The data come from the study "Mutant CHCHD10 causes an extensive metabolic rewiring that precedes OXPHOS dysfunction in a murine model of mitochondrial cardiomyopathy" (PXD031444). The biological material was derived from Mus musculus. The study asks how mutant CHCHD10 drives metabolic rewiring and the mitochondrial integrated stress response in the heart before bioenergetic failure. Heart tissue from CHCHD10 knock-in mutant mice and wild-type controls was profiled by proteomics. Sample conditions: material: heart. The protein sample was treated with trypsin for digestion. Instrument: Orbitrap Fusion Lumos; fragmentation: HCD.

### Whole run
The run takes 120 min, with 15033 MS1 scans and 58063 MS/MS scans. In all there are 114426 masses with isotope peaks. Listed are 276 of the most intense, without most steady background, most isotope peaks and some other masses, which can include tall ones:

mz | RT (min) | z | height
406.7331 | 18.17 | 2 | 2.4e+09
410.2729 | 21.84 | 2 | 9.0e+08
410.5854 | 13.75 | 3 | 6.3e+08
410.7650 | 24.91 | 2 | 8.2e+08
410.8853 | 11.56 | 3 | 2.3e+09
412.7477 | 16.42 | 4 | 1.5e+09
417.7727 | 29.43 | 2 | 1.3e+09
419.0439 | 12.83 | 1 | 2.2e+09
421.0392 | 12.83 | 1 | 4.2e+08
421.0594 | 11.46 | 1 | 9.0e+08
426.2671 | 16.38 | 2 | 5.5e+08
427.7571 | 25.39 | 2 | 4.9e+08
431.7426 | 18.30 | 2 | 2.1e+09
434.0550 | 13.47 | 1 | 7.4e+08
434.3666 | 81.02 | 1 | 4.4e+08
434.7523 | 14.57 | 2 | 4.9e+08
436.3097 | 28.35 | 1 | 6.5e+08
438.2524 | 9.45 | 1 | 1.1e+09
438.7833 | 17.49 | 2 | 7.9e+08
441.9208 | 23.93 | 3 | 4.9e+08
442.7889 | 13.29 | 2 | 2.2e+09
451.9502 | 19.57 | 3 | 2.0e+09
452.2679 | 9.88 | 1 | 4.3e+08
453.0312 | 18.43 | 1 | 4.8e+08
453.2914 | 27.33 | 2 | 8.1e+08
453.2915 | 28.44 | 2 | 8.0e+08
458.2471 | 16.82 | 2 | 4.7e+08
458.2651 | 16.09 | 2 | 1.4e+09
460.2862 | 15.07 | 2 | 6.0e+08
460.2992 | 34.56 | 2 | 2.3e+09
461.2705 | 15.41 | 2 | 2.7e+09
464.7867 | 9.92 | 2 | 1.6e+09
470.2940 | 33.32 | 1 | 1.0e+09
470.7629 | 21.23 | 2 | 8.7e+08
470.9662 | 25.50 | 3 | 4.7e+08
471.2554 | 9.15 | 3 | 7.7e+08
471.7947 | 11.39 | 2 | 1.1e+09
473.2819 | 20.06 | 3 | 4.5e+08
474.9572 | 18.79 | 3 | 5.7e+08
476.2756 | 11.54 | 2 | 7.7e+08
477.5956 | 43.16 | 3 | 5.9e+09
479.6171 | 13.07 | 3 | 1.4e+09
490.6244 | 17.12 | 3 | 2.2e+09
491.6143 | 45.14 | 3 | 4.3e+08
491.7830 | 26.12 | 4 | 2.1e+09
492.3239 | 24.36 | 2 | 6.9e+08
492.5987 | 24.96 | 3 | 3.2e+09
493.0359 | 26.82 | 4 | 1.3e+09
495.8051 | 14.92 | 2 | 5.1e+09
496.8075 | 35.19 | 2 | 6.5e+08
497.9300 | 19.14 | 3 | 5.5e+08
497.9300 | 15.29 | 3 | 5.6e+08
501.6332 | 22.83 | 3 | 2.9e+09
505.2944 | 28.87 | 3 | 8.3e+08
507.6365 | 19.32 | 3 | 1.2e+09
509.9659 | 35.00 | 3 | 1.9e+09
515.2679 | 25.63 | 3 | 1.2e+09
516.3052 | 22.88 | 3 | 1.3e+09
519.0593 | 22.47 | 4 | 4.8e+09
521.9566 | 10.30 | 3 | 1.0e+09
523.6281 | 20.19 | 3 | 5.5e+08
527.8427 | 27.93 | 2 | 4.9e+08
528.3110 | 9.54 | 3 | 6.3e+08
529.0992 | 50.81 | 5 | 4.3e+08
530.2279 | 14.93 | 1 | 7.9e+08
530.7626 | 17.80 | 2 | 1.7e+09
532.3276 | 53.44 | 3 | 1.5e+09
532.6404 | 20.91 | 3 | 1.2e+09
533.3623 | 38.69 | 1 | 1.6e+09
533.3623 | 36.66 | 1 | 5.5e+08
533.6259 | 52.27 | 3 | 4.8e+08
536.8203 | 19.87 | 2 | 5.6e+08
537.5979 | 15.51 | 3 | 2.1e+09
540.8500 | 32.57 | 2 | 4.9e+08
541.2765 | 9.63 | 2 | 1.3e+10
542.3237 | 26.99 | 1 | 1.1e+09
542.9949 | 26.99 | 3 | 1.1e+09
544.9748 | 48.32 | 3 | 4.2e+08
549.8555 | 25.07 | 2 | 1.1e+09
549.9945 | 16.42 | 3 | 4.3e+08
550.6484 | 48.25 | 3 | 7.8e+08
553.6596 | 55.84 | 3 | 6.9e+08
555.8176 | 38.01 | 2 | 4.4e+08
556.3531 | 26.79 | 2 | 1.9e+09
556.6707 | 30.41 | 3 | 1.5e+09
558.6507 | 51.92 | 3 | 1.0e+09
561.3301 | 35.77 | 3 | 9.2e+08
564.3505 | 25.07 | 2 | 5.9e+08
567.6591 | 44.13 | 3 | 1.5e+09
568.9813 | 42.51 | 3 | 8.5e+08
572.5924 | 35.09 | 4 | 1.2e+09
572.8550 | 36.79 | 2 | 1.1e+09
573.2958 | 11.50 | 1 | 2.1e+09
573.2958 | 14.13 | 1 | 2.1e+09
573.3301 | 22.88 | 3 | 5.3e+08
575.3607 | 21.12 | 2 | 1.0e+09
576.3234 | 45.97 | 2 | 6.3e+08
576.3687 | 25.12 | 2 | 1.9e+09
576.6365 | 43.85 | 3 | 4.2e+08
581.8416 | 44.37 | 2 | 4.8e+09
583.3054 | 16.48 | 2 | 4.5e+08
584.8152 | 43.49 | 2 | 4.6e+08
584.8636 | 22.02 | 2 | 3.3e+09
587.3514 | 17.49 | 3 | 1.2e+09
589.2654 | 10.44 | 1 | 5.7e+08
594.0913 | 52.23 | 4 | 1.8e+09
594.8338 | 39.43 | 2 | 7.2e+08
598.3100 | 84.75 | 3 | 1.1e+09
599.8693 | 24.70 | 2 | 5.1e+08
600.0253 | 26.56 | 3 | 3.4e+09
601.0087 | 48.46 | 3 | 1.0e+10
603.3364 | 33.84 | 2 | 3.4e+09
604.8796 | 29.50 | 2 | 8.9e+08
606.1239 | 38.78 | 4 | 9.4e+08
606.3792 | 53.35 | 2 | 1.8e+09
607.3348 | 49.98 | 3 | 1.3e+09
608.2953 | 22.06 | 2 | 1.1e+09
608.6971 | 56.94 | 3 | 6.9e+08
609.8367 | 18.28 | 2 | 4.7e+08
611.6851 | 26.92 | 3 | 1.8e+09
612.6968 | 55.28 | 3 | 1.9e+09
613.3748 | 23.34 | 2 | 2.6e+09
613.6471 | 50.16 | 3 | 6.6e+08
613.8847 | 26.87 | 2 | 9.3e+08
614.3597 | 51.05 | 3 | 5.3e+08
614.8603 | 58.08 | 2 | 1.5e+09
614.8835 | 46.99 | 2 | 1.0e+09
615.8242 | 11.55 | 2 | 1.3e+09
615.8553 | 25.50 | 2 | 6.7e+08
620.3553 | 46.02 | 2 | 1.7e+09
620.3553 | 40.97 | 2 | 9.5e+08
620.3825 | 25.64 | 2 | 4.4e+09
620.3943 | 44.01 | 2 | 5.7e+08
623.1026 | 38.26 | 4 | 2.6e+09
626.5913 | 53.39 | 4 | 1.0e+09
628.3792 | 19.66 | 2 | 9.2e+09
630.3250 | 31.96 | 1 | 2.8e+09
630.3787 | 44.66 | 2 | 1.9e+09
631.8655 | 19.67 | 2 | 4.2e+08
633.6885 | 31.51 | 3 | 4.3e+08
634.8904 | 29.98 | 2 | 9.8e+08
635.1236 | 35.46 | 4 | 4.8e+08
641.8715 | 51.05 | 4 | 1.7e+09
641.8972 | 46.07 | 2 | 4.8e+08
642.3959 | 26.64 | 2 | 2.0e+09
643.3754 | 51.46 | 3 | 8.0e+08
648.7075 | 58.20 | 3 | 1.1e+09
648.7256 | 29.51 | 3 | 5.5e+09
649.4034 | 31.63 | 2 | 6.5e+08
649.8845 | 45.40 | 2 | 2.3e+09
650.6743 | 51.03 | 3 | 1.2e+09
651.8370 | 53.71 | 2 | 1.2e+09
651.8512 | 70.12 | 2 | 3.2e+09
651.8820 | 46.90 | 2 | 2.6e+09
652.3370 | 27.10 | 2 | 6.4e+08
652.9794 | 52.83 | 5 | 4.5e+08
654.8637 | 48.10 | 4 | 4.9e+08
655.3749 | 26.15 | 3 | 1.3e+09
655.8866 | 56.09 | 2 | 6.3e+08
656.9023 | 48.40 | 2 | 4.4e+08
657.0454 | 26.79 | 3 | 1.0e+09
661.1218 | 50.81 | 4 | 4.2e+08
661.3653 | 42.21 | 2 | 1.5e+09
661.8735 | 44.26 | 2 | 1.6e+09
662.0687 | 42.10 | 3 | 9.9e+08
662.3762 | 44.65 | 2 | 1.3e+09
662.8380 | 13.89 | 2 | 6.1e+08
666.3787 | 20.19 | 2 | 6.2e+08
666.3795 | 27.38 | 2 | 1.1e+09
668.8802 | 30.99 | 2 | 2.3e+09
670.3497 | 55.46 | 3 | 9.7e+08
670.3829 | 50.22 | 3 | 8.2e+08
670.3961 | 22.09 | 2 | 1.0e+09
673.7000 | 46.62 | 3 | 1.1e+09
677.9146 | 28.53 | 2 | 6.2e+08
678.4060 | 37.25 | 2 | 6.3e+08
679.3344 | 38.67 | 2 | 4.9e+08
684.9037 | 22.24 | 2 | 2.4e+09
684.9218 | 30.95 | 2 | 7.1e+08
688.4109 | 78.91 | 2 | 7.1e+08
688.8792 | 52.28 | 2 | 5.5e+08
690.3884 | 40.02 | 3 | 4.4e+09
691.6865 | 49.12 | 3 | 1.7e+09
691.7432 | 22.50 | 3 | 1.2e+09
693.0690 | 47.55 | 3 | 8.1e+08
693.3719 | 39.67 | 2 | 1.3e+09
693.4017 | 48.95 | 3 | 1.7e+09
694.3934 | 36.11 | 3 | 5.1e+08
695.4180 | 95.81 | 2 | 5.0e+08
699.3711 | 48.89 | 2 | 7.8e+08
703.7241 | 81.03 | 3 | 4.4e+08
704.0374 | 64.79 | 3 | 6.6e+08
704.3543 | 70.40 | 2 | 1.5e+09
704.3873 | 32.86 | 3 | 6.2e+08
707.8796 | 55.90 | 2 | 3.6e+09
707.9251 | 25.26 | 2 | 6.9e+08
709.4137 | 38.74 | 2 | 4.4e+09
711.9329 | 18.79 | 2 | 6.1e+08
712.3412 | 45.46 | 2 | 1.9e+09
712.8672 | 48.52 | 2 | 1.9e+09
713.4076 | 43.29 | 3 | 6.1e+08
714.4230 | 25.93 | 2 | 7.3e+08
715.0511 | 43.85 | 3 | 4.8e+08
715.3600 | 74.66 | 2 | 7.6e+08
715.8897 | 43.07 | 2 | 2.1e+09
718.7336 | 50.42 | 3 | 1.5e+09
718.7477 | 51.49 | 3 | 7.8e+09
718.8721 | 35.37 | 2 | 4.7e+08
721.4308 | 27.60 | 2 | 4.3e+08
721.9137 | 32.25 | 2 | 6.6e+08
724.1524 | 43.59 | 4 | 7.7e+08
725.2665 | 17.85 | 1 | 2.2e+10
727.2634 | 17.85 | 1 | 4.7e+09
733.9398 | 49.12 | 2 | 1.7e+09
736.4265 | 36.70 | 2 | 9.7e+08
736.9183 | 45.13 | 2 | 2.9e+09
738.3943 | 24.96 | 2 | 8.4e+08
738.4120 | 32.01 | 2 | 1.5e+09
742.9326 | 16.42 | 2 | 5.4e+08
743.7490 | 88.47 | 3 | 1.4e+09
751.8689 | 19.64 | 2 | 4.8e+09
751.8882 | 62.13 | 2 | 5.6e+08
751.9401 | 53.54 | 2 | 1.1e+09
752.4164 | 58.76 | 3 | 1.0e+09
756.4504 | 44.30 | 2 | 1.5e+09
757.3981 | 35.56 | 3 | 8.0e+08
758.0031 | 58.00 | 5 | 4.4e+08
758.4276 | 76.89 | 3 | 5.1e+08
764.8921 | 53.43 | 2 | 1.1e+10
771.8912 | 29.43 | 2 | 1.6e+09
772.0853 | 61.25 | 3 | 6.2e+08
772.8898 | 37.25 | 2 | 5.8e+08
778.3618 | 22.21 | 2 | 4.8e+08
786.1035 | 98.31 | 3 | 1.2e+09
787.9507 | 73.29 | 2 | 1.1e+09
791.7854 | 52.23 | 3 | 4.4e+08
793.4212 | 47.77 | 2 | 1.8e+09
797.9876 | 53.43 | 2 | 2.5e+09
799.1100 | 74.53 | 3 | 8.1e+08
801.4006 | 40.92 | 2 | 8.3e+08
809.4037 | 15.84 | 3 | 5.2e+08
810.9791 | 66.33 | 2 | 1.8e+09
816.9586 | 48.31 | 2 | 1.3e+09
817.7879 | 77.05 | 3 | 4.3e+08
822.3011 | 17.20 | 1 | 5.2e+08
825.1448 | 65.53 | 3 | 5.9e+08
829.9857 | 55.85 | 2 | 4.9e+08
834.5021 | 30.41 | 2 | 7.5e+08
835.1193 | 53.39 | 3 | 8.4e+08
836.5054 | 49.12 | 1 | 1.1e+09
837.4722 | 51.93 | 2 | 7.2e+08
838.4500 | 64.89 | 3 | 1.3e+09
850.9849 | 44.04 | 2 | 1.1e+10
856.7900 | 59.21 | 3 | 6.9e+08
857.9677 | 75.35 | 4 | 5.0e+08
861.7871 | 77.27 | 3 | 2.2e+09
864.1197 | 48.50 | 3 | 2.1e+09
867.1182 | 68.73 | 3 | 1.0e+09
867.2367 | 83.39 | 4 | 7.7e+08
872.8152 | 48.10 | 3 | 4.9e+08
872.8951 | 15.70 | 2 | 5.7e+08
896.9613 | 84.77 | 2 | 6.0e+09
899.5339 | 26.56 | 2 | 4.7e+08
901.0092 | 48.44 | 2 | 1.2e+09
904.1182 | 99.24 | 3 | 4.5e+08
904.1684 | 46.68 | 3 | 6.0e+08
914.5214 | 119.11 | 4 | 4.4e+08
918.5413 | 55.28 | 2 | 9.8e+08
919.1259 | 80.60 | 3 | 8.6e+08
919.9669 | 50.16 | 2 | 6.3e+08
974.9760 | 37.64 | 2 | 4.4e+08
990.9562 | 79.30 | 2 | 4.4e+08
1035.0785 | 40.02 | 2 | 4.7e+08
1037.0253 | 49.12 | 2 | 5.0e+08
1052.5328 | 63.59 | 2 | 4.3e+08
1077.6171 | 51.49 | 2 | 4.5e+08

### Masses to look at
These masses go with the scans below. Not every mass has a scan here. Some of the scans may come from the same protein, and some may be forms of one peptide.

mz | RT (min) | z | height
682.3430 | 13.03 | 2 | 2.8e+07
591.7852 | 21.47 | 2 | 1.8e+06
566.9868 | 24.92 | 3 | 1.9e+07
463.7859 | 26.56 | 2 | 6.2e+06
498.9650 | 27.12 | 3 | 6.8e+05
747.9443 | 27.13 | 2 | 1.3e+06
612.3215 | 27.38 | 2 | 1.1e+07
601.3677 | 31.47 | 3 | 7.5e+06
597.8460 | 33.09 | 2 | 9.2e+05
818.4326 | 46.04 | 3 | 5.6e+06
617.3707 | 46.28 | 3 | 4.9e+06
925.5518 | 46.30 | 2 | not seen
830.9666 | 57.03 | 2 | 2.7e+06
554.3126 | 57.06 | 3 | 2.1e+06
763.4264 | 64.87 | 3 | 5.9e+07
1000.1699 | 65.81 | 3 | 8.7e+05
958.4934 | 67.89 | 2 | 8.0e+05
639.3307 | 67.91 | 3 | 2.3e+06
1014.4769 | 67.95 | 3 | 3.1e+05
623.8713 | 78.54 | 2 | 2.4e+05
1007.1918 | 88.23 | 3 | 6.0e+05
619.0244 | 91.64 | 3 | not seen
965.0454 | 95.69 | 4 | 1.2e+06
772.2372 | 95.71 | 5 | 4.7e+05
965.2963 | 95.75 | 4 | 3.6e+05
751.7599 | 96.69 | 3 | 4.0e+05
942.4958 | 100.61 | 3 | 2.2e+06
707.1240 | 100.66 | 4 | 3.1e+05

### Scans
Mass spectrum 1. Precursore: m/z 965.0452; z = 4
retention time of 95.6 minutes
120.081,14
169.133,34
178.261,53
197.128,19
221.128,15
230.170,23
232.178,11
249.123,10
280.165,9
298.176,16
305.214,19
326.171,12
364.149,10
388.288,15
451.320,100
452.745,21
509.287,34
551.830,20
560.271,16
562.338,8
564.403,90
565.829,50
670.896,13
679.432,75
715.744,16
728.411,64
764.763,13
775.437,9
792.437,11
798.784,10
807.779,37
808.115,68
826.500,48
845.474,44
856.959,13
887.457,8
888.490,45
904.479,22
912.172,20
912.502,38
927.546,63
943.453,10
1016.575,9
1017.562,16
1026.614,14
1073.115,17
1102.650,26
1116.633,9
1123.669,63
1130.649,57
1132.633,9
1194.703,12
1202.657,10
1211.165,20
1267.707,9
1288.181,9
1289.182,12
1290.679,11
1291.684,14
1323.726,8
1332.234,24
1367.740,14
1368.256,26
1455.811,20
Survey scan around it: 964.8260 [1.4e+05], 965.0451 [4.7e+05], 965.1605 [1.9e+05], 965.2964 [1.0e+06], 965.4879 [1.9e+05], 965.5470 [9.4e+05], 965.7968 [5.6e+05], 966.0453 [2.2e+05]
First choice: [TMTpro]-GRQEEILPLDQEK[TMTpro]FELEAPVTFDLK[TMTpro]
Conf.: 0.99
From: Isoform 3 of Titin (Ttn, A2ASS6-3)
Interpreted peaks: {"y1": 451.320, "y2": 564.403, "y3": 679.432, "b15^3 iso1": 808.115, "b10^2": 728.411, "y7": 1123.669, "y5": 927.546, "b7": 1130.649, "b7^2": 565.829, "y4": 826.500, "b17^3": 888.490, "b16^3": 845.474, "b18^3 iso1": 912.502, "b15^3": 807.779, "b6^2": 509.287, "int(PV-28)": 169.133, "a7": 1102.650, "b17^2": 1332.234, "b5": 904.479, "b5^2": 452.745, "b15^2": 1211.165, "b10": 1455.811, "b18^3": 912.172, "int(PV)": 197.128, "tag ion": 305.214, "b13^2": 1073.115, "int(PVT)": 298.176, "b6": 1017.562, "b13^3": 715.744, "int(PVTFD)": 560.271, "int(TF-28)": 221.128, "y6": 1026.614, "b18^2": 1367.740, "imm. F": 120.081, "b9^2": 670.896, "b14^3": 764.763, "b12^2": 856.959, "int(PLD)": 326.171, "y8": 1194.703, "b11^2": 792.437, "int(TF)": 249.123, "int(TFD)": 364.149, "b15-17^2": 1202.657, "b16^2": 1267.707, "int(PVT-18)": 280.165, "b4": 775.437, "y7^2": 562.338, "b5-17": 887.457}

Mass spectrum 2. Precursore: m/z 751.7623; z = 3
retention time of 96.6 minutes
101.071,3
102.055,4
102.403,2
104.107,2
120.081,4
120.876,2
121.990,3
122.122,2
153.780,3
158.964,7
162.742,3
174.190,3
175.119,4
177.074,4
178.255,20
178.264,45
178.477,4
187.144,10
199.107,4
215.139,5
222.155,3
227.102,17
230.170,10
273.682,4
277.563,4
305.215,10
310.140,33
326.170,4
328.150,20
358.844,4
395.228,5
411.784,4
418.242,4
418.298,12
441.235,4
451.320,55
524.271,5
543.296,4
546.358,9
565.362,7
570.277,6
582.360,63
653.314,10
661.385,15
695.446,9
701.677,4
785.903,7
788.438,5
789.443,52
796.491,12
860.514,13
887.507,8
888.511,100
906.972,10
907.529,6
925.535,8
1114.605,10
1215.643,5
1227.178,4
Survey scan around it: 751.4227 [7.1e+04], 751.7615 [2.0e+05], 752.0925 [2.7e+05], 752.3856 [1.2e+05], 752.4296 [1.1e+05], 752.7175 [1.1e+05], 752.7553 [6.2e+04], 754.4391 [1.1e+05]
First choice: [TMTpro]-LQDQVPETIETLMK[TMTpro]
Conf.: 0.99
From: Phospholipid-transporting ATPase IA (Atp8a1, P70704)
Interpreted peaks: {"b5": 888.511, "y2": 582.360, "y1": 451.320, "b4": 789.443, "int(PET-18)": 310.140, "int(PET)": 328.150, "int(PE)": 227.102, "b3": 661.385, "a5": 860.514, "y4": 796.491, "b1": 418.298, "tag ion": 305.215, "int(TI-28)": 187.144, "b7": 1114.605, "b2": 546.358, "y3": 695.446, "y5": 925.535, "y5-18": 907.529, "int(PETIE)": 570.277, "int(TI)": 215.139, "y11-17^2": 788.438, "b8": 1215.643, "int(VPE)": 326.170, "int(PETI)": 441.235, "int(PE-28)": 199.107, "imm. E": 102.055, "imm. Q": 101.071}

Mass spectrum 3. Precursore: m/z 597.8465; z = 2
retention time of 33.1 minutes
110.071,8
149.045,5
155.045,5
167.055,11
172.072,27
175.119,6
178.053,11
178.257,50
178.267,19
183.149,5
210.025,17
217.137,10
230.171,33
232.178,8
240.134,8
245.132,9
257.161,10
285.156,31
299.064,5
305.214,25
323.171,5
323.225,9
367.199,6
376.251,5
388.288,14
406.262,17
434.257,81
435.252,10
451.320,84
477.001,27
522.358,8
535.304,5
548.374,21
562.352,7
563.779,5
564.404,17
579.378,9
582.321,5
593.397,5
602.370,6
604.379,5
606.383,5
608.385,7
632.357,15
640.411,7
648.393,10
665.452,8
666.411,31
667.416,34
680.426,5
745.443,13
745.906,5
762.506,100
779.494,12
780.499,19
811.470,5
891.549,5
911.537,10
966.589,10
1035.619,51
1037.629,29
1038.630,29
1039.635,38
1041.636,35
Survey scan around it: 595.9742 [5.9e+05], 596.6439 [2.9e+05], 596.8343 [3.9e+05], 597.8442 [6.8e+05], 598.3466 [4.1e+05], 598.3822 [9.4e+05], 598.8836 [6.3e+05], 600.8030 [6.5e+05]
First choice: GNIMLSQK[TMTpro]
Conf.: 0.99
From: Peroxisomal multifunctional enzyme type 2 (Hsd17b4, P51660)
Interpreted peaks: {"y1": 451.320, "y3": 666.411, "b3": 285.156, "b2": 172.072, "tag ion": 305.214, "y4": 779.494, "a3": 257.161, "y2": 579.378, "y2-17": 562.352, "b2-17": 155.045}

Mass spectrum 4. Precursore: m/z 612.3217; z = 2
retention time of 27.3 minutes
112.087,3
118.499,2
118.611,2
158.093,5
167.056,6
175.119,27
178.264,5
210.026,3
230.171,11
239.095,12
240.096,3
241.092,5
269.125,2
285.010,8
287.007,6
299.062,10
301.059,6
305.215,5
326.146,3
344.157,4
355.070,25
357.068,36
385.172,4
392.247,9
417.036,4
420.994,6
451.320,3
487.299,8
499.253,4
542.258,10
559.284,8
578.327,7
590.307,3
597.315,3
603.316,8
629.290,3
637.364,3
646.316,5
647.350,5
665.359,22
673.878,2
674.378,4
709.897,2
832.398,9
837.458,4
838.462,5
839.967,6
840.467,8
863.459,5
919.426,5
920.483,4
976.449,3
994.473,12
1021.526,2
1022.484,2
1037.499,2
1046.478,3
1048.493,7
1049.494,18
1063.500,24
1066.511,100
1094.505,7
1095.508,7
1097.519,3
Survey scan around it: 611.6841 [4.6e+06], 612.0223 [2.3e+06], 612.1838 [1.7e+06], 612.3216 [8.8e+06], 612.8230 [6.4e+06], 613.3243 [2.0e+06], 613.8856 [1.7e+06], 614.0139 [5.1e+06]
First choice: [TMTpro]-SWSPTGER
Conf.: 0.99
From: Hematopoietic progenitor cell antigen CD34 (Cd34, Q64314)
Interpreted peaks: {"y1": 175.119, "b3": 665.359, "y5-17": 542.258, "y7": 832.398, "b1": 392.247, "y5": 559.284, "precursor-18^2": 603.316, "b2": 578.327, "tag ion": 305.215, "b3-18": 647.350, "b5": 863.459, "y6": 646.316, "y1-17": 158.093, "y3-17": 344.157, "int(PTGE)": 385.172, "b6": 920.483, "y6-17": 629.290, "a3": 637.364, "imm. R-17": 112.087}

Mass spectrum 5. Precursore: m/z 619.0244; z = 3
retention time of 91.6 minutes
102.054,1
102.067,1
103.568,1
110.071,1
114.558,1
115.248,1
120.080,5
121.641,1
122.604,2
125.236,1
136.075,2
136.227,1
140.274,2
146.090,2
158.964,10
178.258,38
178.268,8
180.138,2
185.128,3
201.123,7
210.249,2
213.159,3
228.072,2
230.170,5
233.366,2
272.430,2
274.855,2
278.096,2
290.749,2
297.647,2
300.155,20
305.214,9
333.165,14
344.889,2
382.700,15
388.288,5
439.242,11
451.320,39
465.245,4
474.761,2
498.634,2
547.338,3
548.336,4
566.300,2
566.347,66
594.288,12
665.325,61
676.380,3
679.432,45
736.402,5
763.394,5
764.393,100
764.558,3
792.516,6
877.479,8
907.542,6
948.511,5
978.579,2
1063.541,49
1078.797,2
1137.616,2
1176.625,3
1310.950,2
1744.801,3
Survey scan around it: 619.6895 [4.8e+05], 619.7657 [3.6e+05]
First choice: [TMTpro]-C[Carbamidomethyl]EAVIADILDK[TMTpro]
Conf.: 0.99
From: Peroxisomal multifunctional enzyme type 2 (Hsd17b4, P51660)
Interpreted peaks: {"b4": 764.393, "y2": 566.347, "b3": 665.325, "b7": 1063.541, "y3": 679.432, "y1": 451.320, "int(EAV)": 300.155, "b2": 594.288, "tag ion": 305.214, "b5": 877.479, "y5": 907.542, "y4": 792.516, "a4": 736.402, "b6": 948.511, "b1": 465.245, "y2-18": 548.336, "b8": 1176.625, "int(VI)": 213.159, "int(IA)": 185.128, "y6": 978.579, "imm. E": 102.054}

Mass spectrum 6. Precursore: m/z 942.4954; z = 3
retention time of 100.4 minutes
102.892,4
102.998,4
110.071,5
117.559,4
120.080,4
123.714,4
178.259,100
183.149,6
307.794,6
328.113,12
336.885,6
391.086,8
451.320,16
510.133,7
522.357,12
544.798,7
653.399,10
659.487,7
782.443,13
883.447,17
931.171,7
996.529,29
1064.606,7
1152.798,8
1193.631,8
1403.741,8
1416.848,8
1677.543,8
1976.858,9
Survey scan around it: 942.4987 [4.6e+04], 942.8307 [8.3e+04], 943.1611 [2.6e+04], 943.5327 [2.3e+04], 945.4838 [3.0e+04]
First choice: [TMTpro]-QSSFEIPDDVPLPAGWEMAK[TMTpro]
Conf.: 0.90
From: Transcriptional coactivator YAP1 (Yap1, P46938)
Interpreted peaks: {"b6": 996.529, "b5": 883.447, "y1": 451.320, "y4": 782.443, "y2": 522.357, "int(PDD)": 328.113, "y3": 653.399, "y8": 1193.631, "imm. F": 120.080}

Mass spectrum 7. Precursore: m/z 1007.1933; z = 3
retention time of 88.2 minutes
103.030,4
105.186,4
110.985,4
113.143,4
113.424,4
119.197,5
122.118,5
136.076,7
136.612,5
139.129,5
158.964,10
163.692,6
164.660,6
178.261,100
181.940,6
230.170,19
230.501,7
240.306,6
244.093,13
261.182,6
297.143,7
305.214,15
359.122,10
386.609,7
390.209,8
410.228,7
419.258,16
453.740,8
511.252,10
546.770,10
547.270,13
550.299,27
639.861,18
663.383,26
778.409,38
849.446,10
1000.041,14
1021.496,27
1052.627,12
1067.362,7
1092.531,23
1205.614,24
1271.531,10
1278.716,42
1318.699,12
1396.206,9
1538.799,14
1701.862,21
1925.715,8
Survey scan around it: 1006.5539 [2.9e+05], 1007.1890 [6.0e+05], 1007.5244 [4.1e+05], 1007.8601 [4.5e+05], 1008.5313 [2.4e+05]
First choice: [TMTpro]-NMIDAGDALIYMEPEK[TMTpro]QVMSR
Conf.: 0.99
From: Leucine--tRNA ligase, cytoplasmic (Lars1, Q8BMJ2)
Interpreted peaks: {"y8": 1278.716, "b4": 778.409, "b2": 550.299, "b7": 1021.496, "b3": 663.383, "b9": 1205.614, "b8": 1092.531, "y11": 1701.862, "y8^2": 639.861, "b1": 419.258, "tag ion": 305.214, "y14^2": 1000.041, "y10": 1538.799, "int(DAG)": 244.093, "y6": 1052.627, "b10": 1318.699, "b5": 849.446, "int(DAGD)": 359.122, "imm. Y": 136.076}

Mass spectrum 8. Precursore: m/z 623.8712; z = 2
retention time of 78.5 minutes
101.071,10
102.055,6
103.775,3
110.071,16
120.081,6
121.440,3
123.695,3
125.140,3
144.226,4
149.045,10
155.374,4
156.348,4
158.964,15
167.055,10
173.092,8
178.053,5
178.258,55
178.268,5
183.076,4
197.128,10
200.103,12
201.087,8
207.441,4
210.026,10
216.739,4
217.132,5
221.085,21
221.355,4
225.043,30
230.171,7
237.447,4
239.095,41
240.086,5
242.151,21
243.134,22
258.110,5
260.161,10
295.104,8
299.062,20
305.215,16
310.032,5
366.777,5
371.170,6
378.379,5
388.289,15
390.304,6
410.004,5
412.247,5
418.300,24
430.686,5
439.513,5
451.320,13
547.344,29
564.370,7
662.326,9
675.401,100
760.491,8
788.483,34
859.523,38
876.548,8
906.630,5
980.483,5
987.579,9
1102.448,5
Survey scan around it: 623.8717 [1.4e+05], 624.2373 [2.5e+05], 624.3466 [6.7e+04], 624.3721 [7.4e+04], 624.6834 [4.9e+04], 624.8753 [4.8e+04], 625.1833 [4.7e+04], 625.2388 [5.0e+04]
First choice: [TMTpro]-IEQIAQQL
Conf.: 0.99
From: General transcription and DNA repair factor IIH helicase subunit XPD (Ercc2, O08811)
Interpreted peaks: {"b3": 675.401, "b5": 859.523, "b4": 788.483, "b2": 547.344, "b1": 418.300, "y2-17": 243.134, "y2-18": 242.151, "tag ion": 305.215, "y2": 260.161, "imm. Q": 101.071, "b6": 987.579, "a4": 760.491, "imm. E": 102.055, "a1": 390.304}

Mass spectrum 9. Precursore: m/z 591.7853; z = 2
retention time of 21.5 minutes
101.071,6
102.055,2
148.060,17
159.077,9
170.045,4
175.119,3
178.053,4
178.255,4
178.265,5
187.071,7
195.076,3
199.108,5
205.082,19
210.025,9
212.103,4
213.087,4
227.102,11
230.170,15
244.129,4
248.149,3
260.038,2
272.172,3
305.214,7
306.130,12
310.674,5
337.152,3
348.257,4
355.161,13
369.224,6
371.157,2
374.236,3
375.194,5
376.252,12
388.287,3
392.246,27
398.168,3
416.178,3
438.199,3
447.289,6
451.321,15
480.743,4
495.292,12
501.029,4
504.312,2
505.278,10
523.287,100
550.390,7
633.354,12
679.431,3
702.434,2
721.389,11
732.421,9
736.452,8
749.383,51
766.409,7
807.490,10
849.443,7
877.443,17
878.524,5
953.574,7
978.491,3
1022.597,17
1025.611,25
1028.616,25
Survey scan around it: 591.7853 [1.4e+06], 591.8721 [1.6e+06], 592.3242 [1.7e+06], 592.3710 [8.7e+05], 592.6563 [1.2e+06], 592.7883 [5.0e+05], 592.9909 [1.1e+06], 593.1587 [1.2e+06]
First choice: [TMTpro]-SMPEQTGE
Conf.: 0.99
From: Large ribosomal subunit protein eL30 (Rpl30, P62889)
Interpreted peaks: {"b2": 523.287, "b4": 749.383, "b1": 392.246, "y2": 205.082, "b5": 877.443, "y1": 148.060, "int(PEQ)": 355.161, "a2": 495.292, "y3": 306.130, "a4": 721.389, "int(PE)": 227.102, "b2-18": 505.278, "int(TG)": 159.077, "y2-18": 187.071, "tag ion": 305.214, "a5": 849.443, "imm. Q": 101.071, "int(PE-28)": 199.108, "y4-18": 416.178, "int(PEQ-18)": 337.152, "b6": 978.491, "imm. E": 102.055}

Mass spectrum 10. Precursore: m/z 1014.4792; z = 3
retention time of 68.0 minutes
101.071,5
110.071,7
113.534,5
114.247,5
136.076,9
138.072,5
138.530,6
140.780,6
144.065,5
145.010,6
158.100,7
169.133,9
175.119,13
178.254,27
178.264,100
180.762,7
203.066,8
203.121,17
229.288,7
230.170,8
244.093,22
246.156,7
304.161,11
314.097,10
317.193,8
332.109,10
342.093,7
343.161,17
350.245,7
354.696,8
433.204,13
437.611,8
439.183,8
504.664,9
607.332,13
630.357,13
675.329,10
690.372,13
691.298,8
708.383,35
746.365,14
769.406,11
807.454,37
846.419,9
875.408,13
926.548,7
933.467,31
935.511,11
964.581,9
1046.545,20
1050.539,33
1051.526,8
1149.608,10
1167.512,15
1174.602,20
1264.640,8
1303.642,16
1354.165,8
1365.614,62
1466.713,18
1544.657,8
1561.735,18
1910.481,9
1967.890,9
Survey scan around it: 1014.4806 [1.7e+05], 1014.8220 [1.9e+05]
First choice: [TMTpro]-TSNTVQDVEDSPVPTYEEALEEER
Conf.: 0.90
From: Isoform 3 of Titin (Ttn, A2ASS6-3)
Interpreted peaks: {"y11": 1365.614, "b5": 807.454, "b4": 708.383, "b7": 1050.539, "y13": 1561.735, "int(VQD)": 343.161, "y9": 1167.512, "y6": 746.365, "y3": 433.204, "y7": 875.408, "b4-18": 690.372, "b3": 607.332, "y1": 175.119, "y2": 304.161, "b6": 935.511, "y5": 675.329, "int(EDS-18)": 314.097, "b8": 1149.608, "int(EDS)": 332.109, "imm. Y": 136.076, "imm. Q": 101.071}

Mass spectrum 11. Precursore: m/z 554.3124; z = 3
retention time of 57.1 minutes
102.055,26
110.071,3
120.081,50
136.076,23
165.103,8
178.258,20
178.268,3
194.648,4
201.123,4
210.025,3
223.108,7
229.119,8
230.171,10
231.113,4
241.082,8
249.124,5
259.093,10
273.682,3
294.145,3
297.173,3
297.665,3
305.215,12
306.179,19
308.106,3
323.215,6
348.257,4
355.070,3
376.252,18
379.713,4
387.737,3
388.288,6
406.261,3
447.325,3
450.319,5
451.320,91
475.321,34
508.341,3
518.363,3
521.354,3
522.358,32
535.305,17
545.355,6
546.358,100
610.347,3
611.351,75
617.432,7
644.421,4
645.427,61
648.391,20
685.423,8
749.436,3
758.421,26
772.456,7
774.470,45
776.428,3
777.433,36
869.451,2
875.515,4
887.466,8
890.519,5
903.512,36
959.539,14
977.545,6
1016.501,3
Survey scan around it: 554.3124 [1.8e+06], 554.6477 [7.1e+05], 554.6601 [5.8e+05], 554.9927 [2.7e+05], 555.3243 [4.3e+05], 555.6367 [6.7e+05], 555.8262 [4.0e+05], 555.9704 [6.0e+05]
First choice: [TMTpro]-AVAVEEFC[Carbamidomethyl]K[TMTpro]
Conf.: 0.99
From: Palmitoyl-protein thioesterase ABHD10, mitochondrial (Abhd10, Q6PE15)
Interpreted peaks: {"b3": 546.358, "y1": 451.320, "y2": 611.351, "b4": 645.427, "imm. F": 120.081, "b5": 774.470, "b6": 903.512, "b2": 475.321, "imm. E": 102.055, "y3": 758.421, "y2^2": 306.179, "b1": 376.252, "tag ion": 305.215, "int(EE)": 259.093, "int(EE-18)": 241.082, "y4": 887.466, "int(VE)": 229.119, "a4": 617.432, "int(VE-28)": 201.123, "a1": 348.257, "a6": 875.515, "y3^2": 379.713, "int(FC[Carbamidomethyl])": 308.106, "y5": 1016.501, "a3": 518.363, "a2": 447.325, "y2-17^2": 297.665, "y4-18": 869.451}

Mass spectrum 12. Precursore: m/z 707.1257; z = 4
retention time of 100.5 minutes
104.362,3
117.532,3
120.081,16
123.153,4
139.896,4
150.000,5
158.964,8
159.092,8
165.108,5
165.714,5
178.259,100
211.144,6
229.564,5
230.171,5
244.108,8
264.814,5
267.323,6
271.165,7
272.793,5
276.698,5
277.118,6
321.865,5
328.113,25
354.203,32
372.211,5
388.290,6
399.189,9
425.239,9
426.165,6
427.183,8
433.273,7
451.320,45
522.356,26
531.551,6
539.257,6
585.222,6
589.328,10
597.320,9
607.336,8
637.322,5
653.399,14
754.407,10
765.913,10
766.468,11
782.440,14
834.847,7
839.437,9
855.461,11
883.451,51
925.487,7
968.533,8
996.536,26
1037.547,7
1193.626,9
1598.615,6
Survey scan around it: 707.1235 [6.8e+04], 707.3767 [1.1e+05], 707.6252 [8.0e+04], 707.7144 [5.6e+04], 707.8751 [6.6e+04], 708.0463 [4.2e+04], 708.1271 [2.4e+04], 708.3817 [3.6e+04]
Same neutral mass as scan 6, at another charge and at about the same time. Recurring here: that scan's b5, b6, y1, y2, y3, y4 and y8.
First choice: [TMTpro]-QSSFEIPDDVPLPAGWEMAK[TMTpro]
Conf.: 0.99
From: Transcriptional coactivator YAP1 (Yap1, P46938)
Interpreted peaks: {"b5": 883.451, "y1": 451.320, "y2": 522.356, "b6": 996.536, "int(PDD)": 328.113, "imm. F": 120.081, "y3": 653.399, "y4": 782.440, "b3-18": 589.328, "b4": 754.407, "y8": 1193.626, "y8^2": 597.320, "int(DVPL)": 425.239, "imm. W": 159.092, "y5": 968.533, "b3": 607.336, "int(GW)": 244.108, "int(PDDV)": 427.183, "b1": 433.273, "int(FE)": 277.118, "int(IP)": 211.144, "int(PDDVPL)": 637.322}

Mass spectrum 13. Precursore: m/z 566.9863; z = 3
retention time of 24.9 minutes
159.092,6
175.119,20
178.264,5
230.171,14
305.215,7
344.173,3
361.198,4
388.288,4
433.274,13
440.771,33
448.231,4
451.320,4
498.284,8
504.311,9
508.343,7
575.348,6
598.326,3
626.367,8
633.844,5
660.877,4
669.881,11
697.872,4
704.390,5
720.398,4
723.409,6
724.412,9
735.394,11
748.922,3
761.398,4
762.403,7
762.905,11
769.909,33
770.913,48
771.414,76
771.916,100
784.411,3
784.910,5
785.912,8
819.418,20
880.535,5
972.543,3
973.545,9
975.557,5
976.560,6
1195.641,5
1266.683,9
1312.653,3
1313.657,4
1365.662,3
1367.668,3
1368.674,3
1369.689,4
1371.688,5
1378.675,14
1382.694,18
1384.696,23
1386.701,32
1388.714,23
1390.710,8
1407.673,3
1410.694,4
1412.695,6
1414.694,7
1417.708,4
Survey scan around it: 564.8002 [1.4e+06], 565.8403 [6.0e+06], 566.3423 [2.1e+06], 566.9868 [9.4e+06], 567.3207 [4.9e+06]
First choice: [TMTpro]-QAAEDK[TMTpro]SWR
Conf.: 0.99
From: Serine/threonine-protein phosphatase 2A 65 kDa regulatory subunit A alpha isoform (Ppp2r1a, Q76MZ3) (or a close relative)
Interpreted peaks: {"y4^2": 440.771, "y1": 175.119, "b5": 819.418, "b1": 433.274, "b7^2": 669.881, "b2": 504.311, "y8": 1266.683, "b6^2": 626.367, "y5^2": 498.284, "tag ion": 305.215, "b3": 575.348, "imm. W": 159.092, "b4": 704.390, "y4": 880.535, "y8^2": 633.844, "y7": 1195.641, "y2": 361.198, "y3": 448.231, "b7-18^2": 660.877, "y2-17": 344.173, "y7^2": 598.326}

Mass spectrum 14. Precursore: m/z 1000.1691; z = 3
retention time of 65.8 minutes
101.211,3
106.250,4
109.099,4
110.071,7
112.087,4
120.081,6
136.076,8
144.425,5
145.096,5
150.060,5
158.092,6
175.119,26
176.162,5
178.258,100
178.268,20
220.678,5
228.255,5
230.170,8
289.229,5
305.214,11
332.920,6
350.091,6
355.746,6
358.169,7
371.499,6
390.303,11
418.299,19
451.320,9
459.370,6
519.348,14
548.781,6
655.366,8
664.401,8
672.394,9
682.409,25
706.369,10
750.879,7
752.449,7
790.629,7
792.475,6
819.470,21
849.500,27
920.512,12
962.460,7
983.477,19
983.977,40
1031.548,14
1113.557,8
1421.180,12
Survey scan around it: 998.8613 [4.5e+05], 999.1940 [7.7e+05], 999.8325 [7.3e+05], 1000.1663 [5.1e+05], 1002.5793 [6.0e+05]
First choice: [TMTpro]-ITYHPDGPEGQAYEVDFTPPFRR as its M+2 isotope
Conf.: 0.90
From: Lysine--tRNA ligase (Kars1, Q99MN1)
Interpreted peaks: {"y17^2 iso1": 983.977, "y1": 175.119, "b3": 682.409, "b4": 819.470, "b1": 418.299, "y17^2": 983.477, "b6": 1031.548, "b2": 519.348, "y7": 920.512, "a1": 390.303, "tag ion": 305.214, "y5": 672.394, "y5-17": 655.366, "imm. Y": 136.076, "b3-18": 664.401, "imm. H": 110.071, "y1-17": 158.092, "imm. F": 120.081, "imm. R-17": 112.087}

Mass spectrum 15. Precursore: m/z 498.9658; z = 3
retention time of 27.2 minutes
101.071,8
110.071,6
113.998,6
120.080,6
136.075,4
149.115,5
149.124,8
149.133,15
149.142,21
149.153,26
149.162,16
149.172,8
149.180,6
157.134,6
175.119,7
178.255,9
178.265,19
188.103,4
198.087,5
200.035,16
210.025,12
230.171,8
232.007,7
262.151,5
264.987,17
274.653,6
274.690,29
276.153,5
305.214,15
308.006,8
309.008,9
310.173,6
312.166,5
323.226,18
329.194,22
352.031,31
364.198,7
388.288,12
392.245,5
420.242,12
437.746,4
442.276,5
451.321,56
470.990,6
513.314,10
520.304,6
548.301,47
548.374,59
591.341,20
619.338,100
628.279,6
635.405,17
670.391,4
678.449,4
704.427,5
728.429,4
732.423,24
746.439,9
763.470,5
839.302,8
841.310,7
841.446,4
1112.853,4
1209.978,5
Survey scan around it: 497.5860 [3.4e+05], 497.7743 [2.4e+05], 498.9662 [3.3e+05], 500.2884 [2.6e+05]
First choice: [TMTpro]-DQAIQSPK[TMTpro]
Conf.: 0.99
From: Isoform 3 of Titin (Ttn, A2ASS6-3)
Interpreted peaks: {"b3": 619.338, "y2": 548.374, "y1": 451.321, "b2": 548.301, "y2^2": 274.690, "b4": 732.423, "a3": 591.341, "y3": 635.405, "tag ion": 305.214, "b1": 420.242, "y4-17": 746.439, "imm. Q": 101.071, "a2": 520.304, "y4": 763.470, "a1": 392.245, "a4": 704.427}

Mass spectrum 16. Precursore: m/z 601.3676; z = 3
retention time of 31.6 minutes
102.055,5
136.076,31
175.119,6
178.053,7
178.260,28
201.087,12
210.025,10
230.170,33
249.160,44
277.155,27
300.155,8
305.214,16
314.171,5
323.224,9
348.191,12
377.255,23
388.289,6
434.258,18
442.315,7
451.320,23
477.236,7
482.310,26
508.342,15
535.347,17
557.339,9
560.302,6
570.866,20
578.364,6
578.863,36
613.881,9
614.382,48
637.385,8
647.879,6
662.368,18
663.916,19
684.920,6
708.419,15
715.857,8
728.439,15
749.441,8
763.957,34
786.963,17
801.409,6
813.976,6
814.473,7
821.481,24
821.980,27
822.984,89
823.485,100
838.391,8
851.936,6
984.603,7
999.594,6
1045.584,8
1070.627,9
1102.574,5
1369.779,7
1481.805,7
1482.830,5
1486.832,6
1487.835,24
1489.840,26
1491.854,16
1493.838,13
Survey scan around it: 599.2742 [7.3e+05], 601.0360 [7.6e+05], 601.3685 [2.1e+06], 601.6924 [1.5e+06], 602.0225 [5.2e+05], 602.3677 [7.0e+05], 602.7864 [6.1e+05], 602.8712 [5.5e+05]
First choice: [TMTpro]-EIDK[TMTpro]AEGK[TMTpro]
Conf.: 0.90
From: Splicing factor 3A subunit 2 (Sf3a2, Q62203)
Interpreted peaks: {"y1": 451.320, "y5^2": 570.866, "b3": 662.368, "b1": 434.258, "tag ion": 305.214, "y4": 708.419, "y2": 508.342, "y3": 637.385, "b6^2": 647.879, "y7^2": 684.920, "imm. E": 102.055}

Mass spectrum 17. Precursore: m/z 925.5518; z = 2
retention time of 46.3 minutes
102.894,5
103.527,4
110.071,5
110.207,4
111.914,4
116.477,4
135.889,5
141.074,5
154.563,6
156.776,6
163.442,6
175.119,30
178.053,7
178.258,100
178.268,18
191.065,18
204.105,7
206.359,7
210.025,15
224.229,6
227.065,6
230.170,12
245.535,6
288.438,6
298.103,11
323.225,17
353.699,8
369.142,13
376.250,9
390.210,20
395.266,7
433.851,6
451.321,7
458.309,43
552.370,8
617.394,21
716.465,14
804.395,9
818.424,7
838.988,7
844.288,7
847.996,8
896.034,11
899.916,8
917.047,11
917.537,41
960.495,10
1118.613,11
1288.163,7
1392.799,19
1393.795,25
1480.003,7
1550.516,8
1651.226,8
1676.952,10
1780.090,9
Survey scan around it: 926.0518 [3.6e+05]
First choice: [TMTpro]-AAVAVPNRPPDAVLR
Conf.: 0.90
From: Peroxisomal multifunctional enzyme type 2 (Hsd17b4, P51660)
Interpreted peaks: {"y4": 458.309, "y1": 175.119, "b11 iso1": 1393.795, "b4": 617.394, "b11": 1392.799, "b5": 716.465, "precursor-17^2": 917.047, "b1": 376.250}

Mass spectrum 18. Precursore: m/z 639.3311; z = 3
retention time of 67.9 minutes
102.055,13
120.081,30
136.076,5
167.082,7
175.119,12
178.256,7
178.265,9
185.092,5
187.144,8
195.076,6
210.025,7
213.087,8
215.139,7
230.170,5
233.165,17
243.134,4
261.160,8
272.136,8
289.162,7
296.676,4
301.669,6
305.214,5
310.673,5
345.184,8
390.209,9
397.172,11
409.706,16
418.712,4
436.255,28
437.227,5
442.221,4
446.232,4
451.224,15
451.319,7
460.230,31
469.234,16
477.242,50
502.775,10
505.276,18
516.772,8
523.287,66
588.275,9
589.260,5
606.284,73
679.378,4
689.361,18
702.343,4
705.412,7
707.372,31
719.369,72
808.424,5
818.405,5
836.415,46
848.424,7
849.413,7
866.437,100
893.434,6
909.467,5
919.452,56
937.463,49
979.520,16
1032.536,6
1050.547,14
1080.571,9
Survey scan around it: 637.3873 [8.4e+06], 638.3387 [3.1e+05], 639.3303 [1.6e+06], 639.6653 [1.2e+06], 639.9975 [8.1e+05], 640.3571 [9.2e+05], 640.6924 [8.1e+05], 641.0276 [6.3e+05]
First choice: [TMTpro]-MSPSETLFLESTNR
Conf.: 0.99
From: Ras-related GTP-binding protein D (Rragd, Q7TT45)
Interpreted peaks: {"y7": 866.437, "y5": 606.284, "y6": 719.369, "b2": 523.287, "b6-18": 919.452, "y4": 477.242, "b6": 937.463, "b5": 836.415, "b4": 707.372, "imm. F": 120.081, "b1": 436.255, "b2-18": 505.276, "b4-18": 689.361, "int(LF-28)": 233.165, "y8": 979.520, "b7": 1050.547, "imm. E": 102.055, "y1": 175.119, "y5-18": 588.275, "y3": 390.209, "y9": 1080.571, "int(LF)": 261.160, "y2-17": 272.136, "int(TL-28)": 187.144, "y2": 289.162, "int(SP-18)": 167.082, "y7-17": 849.413, "y7-18": 848.424, "int(TL)": 215.139, "b7-18": 1032.536, "tag ion": 305.214, "a6": 909.467, "b5-18": 818.405, "int(SP)": 185.092, "a5": 808.424, "y5-17": 589.260, "y6-17": 702.343, "int(LE)": 243.134, "a4": 679.378}

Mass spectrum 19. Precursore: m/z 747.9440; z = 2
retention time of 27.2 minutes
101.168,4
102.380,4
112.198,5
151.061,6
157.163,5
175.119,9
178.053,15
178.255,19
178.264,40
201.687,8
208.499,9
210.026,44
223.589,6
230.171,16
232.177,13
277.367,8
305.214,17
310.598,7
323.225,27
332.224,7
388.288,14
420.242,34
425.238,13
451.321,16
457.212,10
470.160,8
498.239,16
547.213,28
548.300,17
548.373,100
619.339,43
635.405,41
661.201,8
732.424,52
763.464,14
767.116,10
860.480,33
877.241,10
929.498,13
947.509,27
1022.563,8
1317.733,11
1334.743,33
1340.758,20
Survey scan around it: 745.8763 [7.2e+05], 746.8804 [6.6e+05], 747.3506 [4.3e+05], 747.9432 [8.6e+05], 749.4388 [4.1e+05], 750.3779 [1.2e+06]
Same neutral mass as scan 15, at another charge and at about the same time. Recurring here: that scan's b1, b2, b3, b4, y1, y2, y3 and y4.
First choice: [TMTpro]-DQAIQSPK[TMTpro]
Conf.: 0.99
From: Isoform 3 of Titin (Ttn, A2ASS6-3)
Interpreted peaks: {"y2": 548.373, "b4": 732.424, "b3": 619.339, "y3": 635.405, "b1": 420.242, "b5": 860.480, "b6": 947.509, "b2": 548.300, "tag ion": 305.214, "y1": 451.321, "y4": 763.464, "b6-18": 929.498}

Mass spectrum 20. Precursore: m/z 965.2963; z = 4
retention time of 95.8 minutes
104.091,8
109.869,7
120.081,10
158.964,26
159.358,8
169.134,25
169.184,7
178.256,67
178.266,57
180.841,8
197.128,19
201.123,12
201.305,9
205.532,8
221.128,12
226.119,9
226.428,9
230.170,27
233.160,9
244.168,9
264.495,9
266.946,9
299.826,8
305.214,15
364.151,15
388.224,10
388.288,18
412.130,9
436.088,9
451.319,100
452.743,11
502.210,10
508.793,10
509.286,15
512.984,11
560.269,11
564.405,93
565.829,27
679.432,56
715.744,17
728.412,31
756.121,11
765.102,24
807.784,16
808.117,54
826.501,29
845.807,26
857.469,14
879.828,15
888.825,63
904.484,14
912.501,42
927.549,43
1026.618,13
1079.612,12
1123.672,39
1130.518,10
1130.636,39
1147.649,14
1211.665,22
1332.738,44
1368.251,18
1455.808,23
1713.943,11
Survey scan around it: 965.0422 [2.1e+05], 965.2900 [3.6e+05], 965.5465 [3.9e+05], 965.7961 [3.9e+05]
Against scan 1, this peptide measures about 1.00 Da heavier. Recurring here: that scan's b10^2, y1, y2, y3, y4, y5, y6 and y7. Moved by the same mass, divided by the ion's charge: scan 1's b12^2 to 857.469, b14^3 to 765.102, b15^2 to 1211.665, b15^3 to 808.117, b16^3 to 845.807.
First choice: [TMTpro]-GRQEEILPLDQ[Deamidated]EK[TMTpro]FELEAPVTFDLK[TMTpro]
Conf.: 0.75
Other candidates: [TMTpro]-GRQEEILPLDQEK[TMTpro]FELEAPVTFDLK[TMTpro] as its M+1 isotope 0.10
From: Isoform 3 of Titin (Ttn, A2ASS6-3)
Interpreted peaks under the best match: {"y1": 451.319, "y2": 564.405, "b17^3": 888.825, "y3": 679.432, "b15^3": 808.117, "b17^2": 1332.738, "y5": 927.549, "b18^3": 912.501, "y7": 1123.672, "b7": 1130.636, "b10^2": 728.412, "y4": 826.501, "b7^2": 565.829, "b16^3": 845.807, "int(PV-28)": 169.134, "b14^3": 765.102, "b10": 1455.808, "b15^2": 1211.665, "int(PV)": 197.128, "b18^2": 1368.251, "y13^3": 715.744, "tag ion": 305.214, "int(TFD)": 364.151, "b6^2": 509.286, "b5": 904.484, "b12^2": 857.469, "y6": 1026.618, "int(VT)": 201.123, "b5^2": 452.743, "int(PVTFD)": 560.269, "b4^2": 388.224, "imm. F": 120.081}

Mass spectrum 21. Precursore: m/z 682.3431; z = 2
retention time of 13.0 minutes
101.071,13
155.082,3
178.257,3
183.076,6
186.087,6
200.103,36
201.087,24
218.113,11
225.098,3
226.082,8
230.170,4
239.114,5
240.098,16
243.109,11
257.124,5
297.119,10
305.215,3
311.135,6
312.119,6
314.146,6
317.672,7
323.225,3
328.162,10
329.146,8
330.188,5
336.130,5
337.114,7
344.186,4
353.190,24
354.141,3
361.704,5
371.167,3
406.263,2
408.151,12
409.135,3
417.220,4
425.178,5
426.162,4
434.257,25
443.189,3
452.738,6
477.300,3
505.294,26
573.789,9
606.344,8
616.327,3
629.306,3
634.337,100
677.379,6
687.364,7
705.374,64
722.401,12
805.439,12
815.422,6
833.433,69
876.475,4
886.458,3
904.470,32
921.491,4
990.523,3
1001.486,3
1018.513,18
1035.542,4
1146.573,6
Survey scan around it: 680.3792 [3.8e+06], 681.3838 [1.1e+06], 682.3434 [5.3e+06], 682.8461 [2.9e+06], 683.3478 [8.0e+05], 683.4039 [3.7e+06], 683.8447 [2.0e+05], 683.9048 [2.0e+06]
First choice: [TMTpro]-EAEAQANQQA
Conf.: 0.99
From: Adapter Sh3bgrl (Sh3bgrl, Q9JJU8)
Interpreted peaks: {"b3": 634.337, "b5": 833.433, "b4": 705.374, "y2-18": 200.103, "b6": 904.470, "b2": 505.294, "b1": 434.257, "y2-17": 201.087, "b7": 1018.513, "imm. Q": 101.071, "a5": 805.439, "int(NQ)": 243.109, "y2": 218.113, "y3-18": 328.162, "a3": 606.344, "y3-17": 329.146, "b4-18": 687.364, "a4": 677.379, "int(AN)": 186.087, "b5-18": 815.422, "b8": 1146.573, "int(QAN)": 314.146, "int(QQ)": 257.124, "a6": 876.475, "b3-18": 616.327, "int(NQQ)": 371.167, "a7": 990.523, "y4-17": 443.189, "tag ion": 305.215, "b6-18": 886.458, "b7-17": 1001.486, "a2": 477.300, "a1": 406.263}

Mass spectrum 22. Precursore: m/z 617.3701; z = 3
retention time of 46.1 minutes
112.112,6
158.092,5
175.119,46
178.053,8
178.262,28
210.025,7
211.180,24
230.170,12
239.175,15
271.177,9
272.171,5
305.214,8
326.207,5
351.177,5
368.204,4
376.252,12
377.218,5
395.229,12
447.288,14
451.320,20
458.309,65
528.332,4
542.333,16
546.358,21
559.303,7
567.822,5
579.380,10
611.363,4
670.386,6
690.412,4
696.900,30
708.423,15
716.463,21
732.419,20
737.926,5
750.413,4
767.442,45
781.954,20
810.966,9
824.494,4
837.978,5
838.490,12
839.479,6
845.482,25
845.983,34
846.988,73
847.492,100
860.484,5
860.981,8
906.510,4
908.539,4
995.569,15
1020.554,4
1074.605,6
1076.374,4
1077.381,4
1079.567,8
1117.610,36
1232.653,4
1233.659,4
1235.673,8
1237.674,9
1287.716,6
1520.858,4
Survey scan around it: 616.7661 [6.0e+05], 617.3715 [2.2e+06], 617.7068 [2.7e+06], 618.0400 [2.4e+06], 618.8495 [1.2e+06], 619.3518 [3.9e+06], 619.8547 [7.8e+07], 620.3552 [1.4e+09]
The same neutral mass as scan 17, in a different charge state and at about the same time. Recurring here: scan 17's b1, b5, y1 and y4.
First choice: [TMTpro]-AAVAVPNRPPDAVLR
Conf.: 0.99
From: Peroxisomal multifunctional enzyme type 2 (Hsd17b4, P51660)
Interpreted peaks: {"y4": 458.309, "y1": 175.119, "y7": 767.442, "y10-17": 1117.610, "b11^2": 696.900, "b3": 546.358, "b5": 716.463, "b12^2": 732.419, "b13^2": 781.954, "b8^2": 542.333, "b2": 447.288, "b14^2": 838.490, "b1": 376.252, "y2-17": 271.177, "tag ion": 305.214, "y12-17": 1287.716, "y6": 670.386, "y10^2": 567.822, "y1-17": 158.092, "y14^2": 737.926, "int(PNR)": 368.204, "y9-17": 1020.554, "precursor-18^3": 611.363, "y7-17": 750.413, "y8-17": 906.510}

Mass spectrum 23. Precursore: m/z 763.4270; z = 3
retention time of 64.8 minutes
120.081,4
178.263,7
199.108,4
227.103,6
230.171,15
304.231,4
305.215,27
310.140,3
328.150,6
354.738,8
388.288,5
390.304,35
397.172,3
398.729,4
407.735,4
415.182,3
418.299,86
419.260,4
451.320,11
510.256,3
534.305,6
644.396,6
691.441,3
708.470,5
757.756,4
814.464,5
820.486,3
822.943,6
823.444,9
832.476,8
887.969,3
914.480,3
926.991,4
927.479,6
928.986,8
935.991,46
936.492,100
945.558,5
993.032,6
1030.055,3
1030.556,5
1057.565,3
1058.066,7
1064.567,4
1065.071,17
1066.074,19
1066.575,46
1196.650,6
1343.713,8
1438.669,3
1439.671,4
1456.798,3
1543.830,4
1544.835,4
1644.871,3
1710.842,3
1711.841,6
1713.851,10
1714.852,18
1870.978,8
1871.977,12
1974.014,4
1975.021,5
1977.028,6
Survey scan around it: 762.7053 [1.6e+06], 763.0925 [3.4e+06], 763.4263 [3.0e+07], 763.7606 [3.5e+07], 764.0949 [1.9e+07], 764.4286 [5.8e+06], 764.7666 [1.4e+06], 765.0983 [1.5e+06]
First choice: [TMTpro]-LPETSLFETEETRK[TMTpro]
Conf.: 0.99
From: Lysine--tRNA ligase (Kars1, Q99MN1)
Interpreted peaks: {"y13^2 iso1": 936.492, "b1": 418.299, "y13^2": 935.991, "a1": 390.304, "tag ion": 305.215, "y13 iso1": 1871.977, "y1": 451.320, "y11^2 iso1": 823.444, "y8": 1343.713, "b5": 832.476, "y3^2": 354.738, "y13": 1870.978, "y13-17^2": 927.479, "y6^2": 534.305, "y7": 1196.650, "int(PE)": 227.103, "b3": 644.396, "y11^2": 822.943, "int(PET)": 328.150, "b5-18": 814.464, "y3": 708.470, "b6": 945.558, "y10 iso1": 1544.835, "y4^2": 419.260, "y10": 1543.830, "precursor-17^3": 757.756, "imm. F": 120.081, "int(PE-28)": 199.108, "y13-18^2": 926.991, "y3-17": 691.441, "int(PET-18)": 310.140, "y9": 1456.798, "int(PETS)": 415.182, "y11": 1644.871, "y4-17": 820.486}

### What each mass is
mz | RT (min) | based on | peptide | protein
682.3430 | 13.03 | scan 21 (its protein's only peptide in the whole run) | [TMTpro]-EAEAQANQQA | Sh3bgrl (rests on one peptide)
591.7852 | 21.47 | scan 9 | [TMTpro]-SMPEQTGE | Rpl30
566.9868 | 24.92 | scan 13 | [TMTpro]-QAAEDK[TMTpro]SWR | Ppp2r1a (or a close relative)
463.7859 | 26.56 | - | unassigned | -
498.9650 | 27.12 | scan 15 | [TMTpro]-DQAIQSPK[TMTpro] | Ttn
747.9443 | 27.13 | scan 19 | [TMTpro]-DQAIQSPK[TMTpro] | Ttn
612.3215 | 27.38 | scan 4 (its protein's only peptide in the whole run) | [TMTpro]-SWSPTGER | Cd34 (rests on one peptide)
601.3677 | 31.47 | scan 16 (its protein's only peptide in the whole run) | [TMTpro]-EIDK[TMTpro]AEGK[TMTpro] | Sf3a2 (rests on one peptide)
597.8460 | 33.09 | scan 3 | GNIMLSQK[TMTpro] | Hsd17b4
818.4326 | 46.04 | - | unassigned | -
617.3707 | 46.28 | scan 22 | [TMTpro]-AAVAVPNRPPDAVLR | Hsd17b4
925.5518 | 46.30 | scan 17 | [TMTpro]-AAVAVPNRPPDAVLR | Hsd17b4
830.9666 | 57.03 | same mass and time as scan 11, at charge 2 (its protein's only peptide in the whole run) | [TMTpro]-AVAVEEFC[Carbamidomethyl]K[TMTpro] | Abhd10 (rests on one peptide)
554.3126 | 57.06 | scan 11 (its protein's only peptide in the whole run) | [TMTpro]-AVAVEEFC[Carbamidomethyl]K[TMTpro] | Abhd10 (rests on one peptide)
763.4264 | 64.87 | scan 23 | [TMTpro]-LPETSLFETEETRK[TMTpro] | Kars1
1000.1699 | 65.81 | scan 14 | [TMTpro]-ITYHPDGPEGQAYEVDFTPPFRR as its M+2 isotope | Kars1
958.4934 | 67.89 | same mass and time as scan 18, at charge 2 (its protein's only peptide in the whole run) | [TMTpro]-MSPSETLFLESTNR | Rragd (rests on one peptide)
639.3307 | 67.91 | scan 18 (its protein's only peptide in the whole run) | [TMTpro]-MSPSETLFLESTNR | Rragd (rests on one peptide)
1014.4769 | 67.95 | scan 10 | [TMTpro]-TSNTVQDVEDSPVPTYEEALEEER | Ttn
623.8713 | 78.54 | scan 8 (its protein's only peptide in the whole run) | [TMTpro]-IEQIAQQL | Ercc2 (rests on one peptide)
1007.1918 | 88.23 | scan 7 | [TMTpro]-NMIDAGDALIYMEPEK[TMTpro]QVMSR | Lars1
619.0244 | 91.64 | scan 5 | [TMTpro]-C[Carbamidomethyl]EAVIADILDK[TMTpro] | Hsd17b4
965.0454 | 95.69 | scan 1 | [TMTpro]-GRQEEILPLDQEK[TMTpro]FELEAPVTFDLK[TMTpro] | Ttn
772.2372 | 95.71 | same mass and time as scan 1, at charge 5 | [TMTpro]-GRQEEILPLDQEK[TMTpro]FELEAPVTFDLK[TMTpro] | Ttn
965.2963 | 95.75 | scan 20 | [TMTpro]-GRQEEILPLDQ[Deamidated]EK[TMTpro]FELEAPVTFDLK[TMTpro] (uncertain) | Ttn
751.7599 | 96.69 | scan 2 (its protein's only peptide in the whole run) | [TMTpro]-LQDQVPETIETLMK[TMTpro] | Atp8a1 (rests on one peptide)
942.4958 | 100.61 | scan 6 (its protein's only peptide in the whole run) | [TMTpro]-QSSFEIPDDVPLPAGWEMAK[TMTpro] | Yap1 (rests on one peptide)
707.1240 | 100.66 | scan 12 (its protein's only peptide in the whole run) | [TMTpro]-QSSFEIPDDVPLPAGWEMAK[TMTpro] | Yap1 (rests on one peptide)

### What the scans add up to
- Scans 1, 10, 15, 19 and 20: 3 peptides of Isoform 3 of Titin (Ttn, A2ASS6-3). These scans cover residues 4093-4100, 4379-4402 and 4499-4523 of its 5508 residues.
- Scans 3, 5, 17 and 22: 3 peptides of Peroxisomal multifunctional enzyme type 2 (Hsd17b4, P51660). These scans cover residues 424-434, 479-493 and 717-724 of its 735 residues.
- Scans 14 and 23: 2 peptides of Lysine--tRNA ligase (Kars1, Q99MN1). These scans cover residues 369-391 and 406-419 of its 595 residues.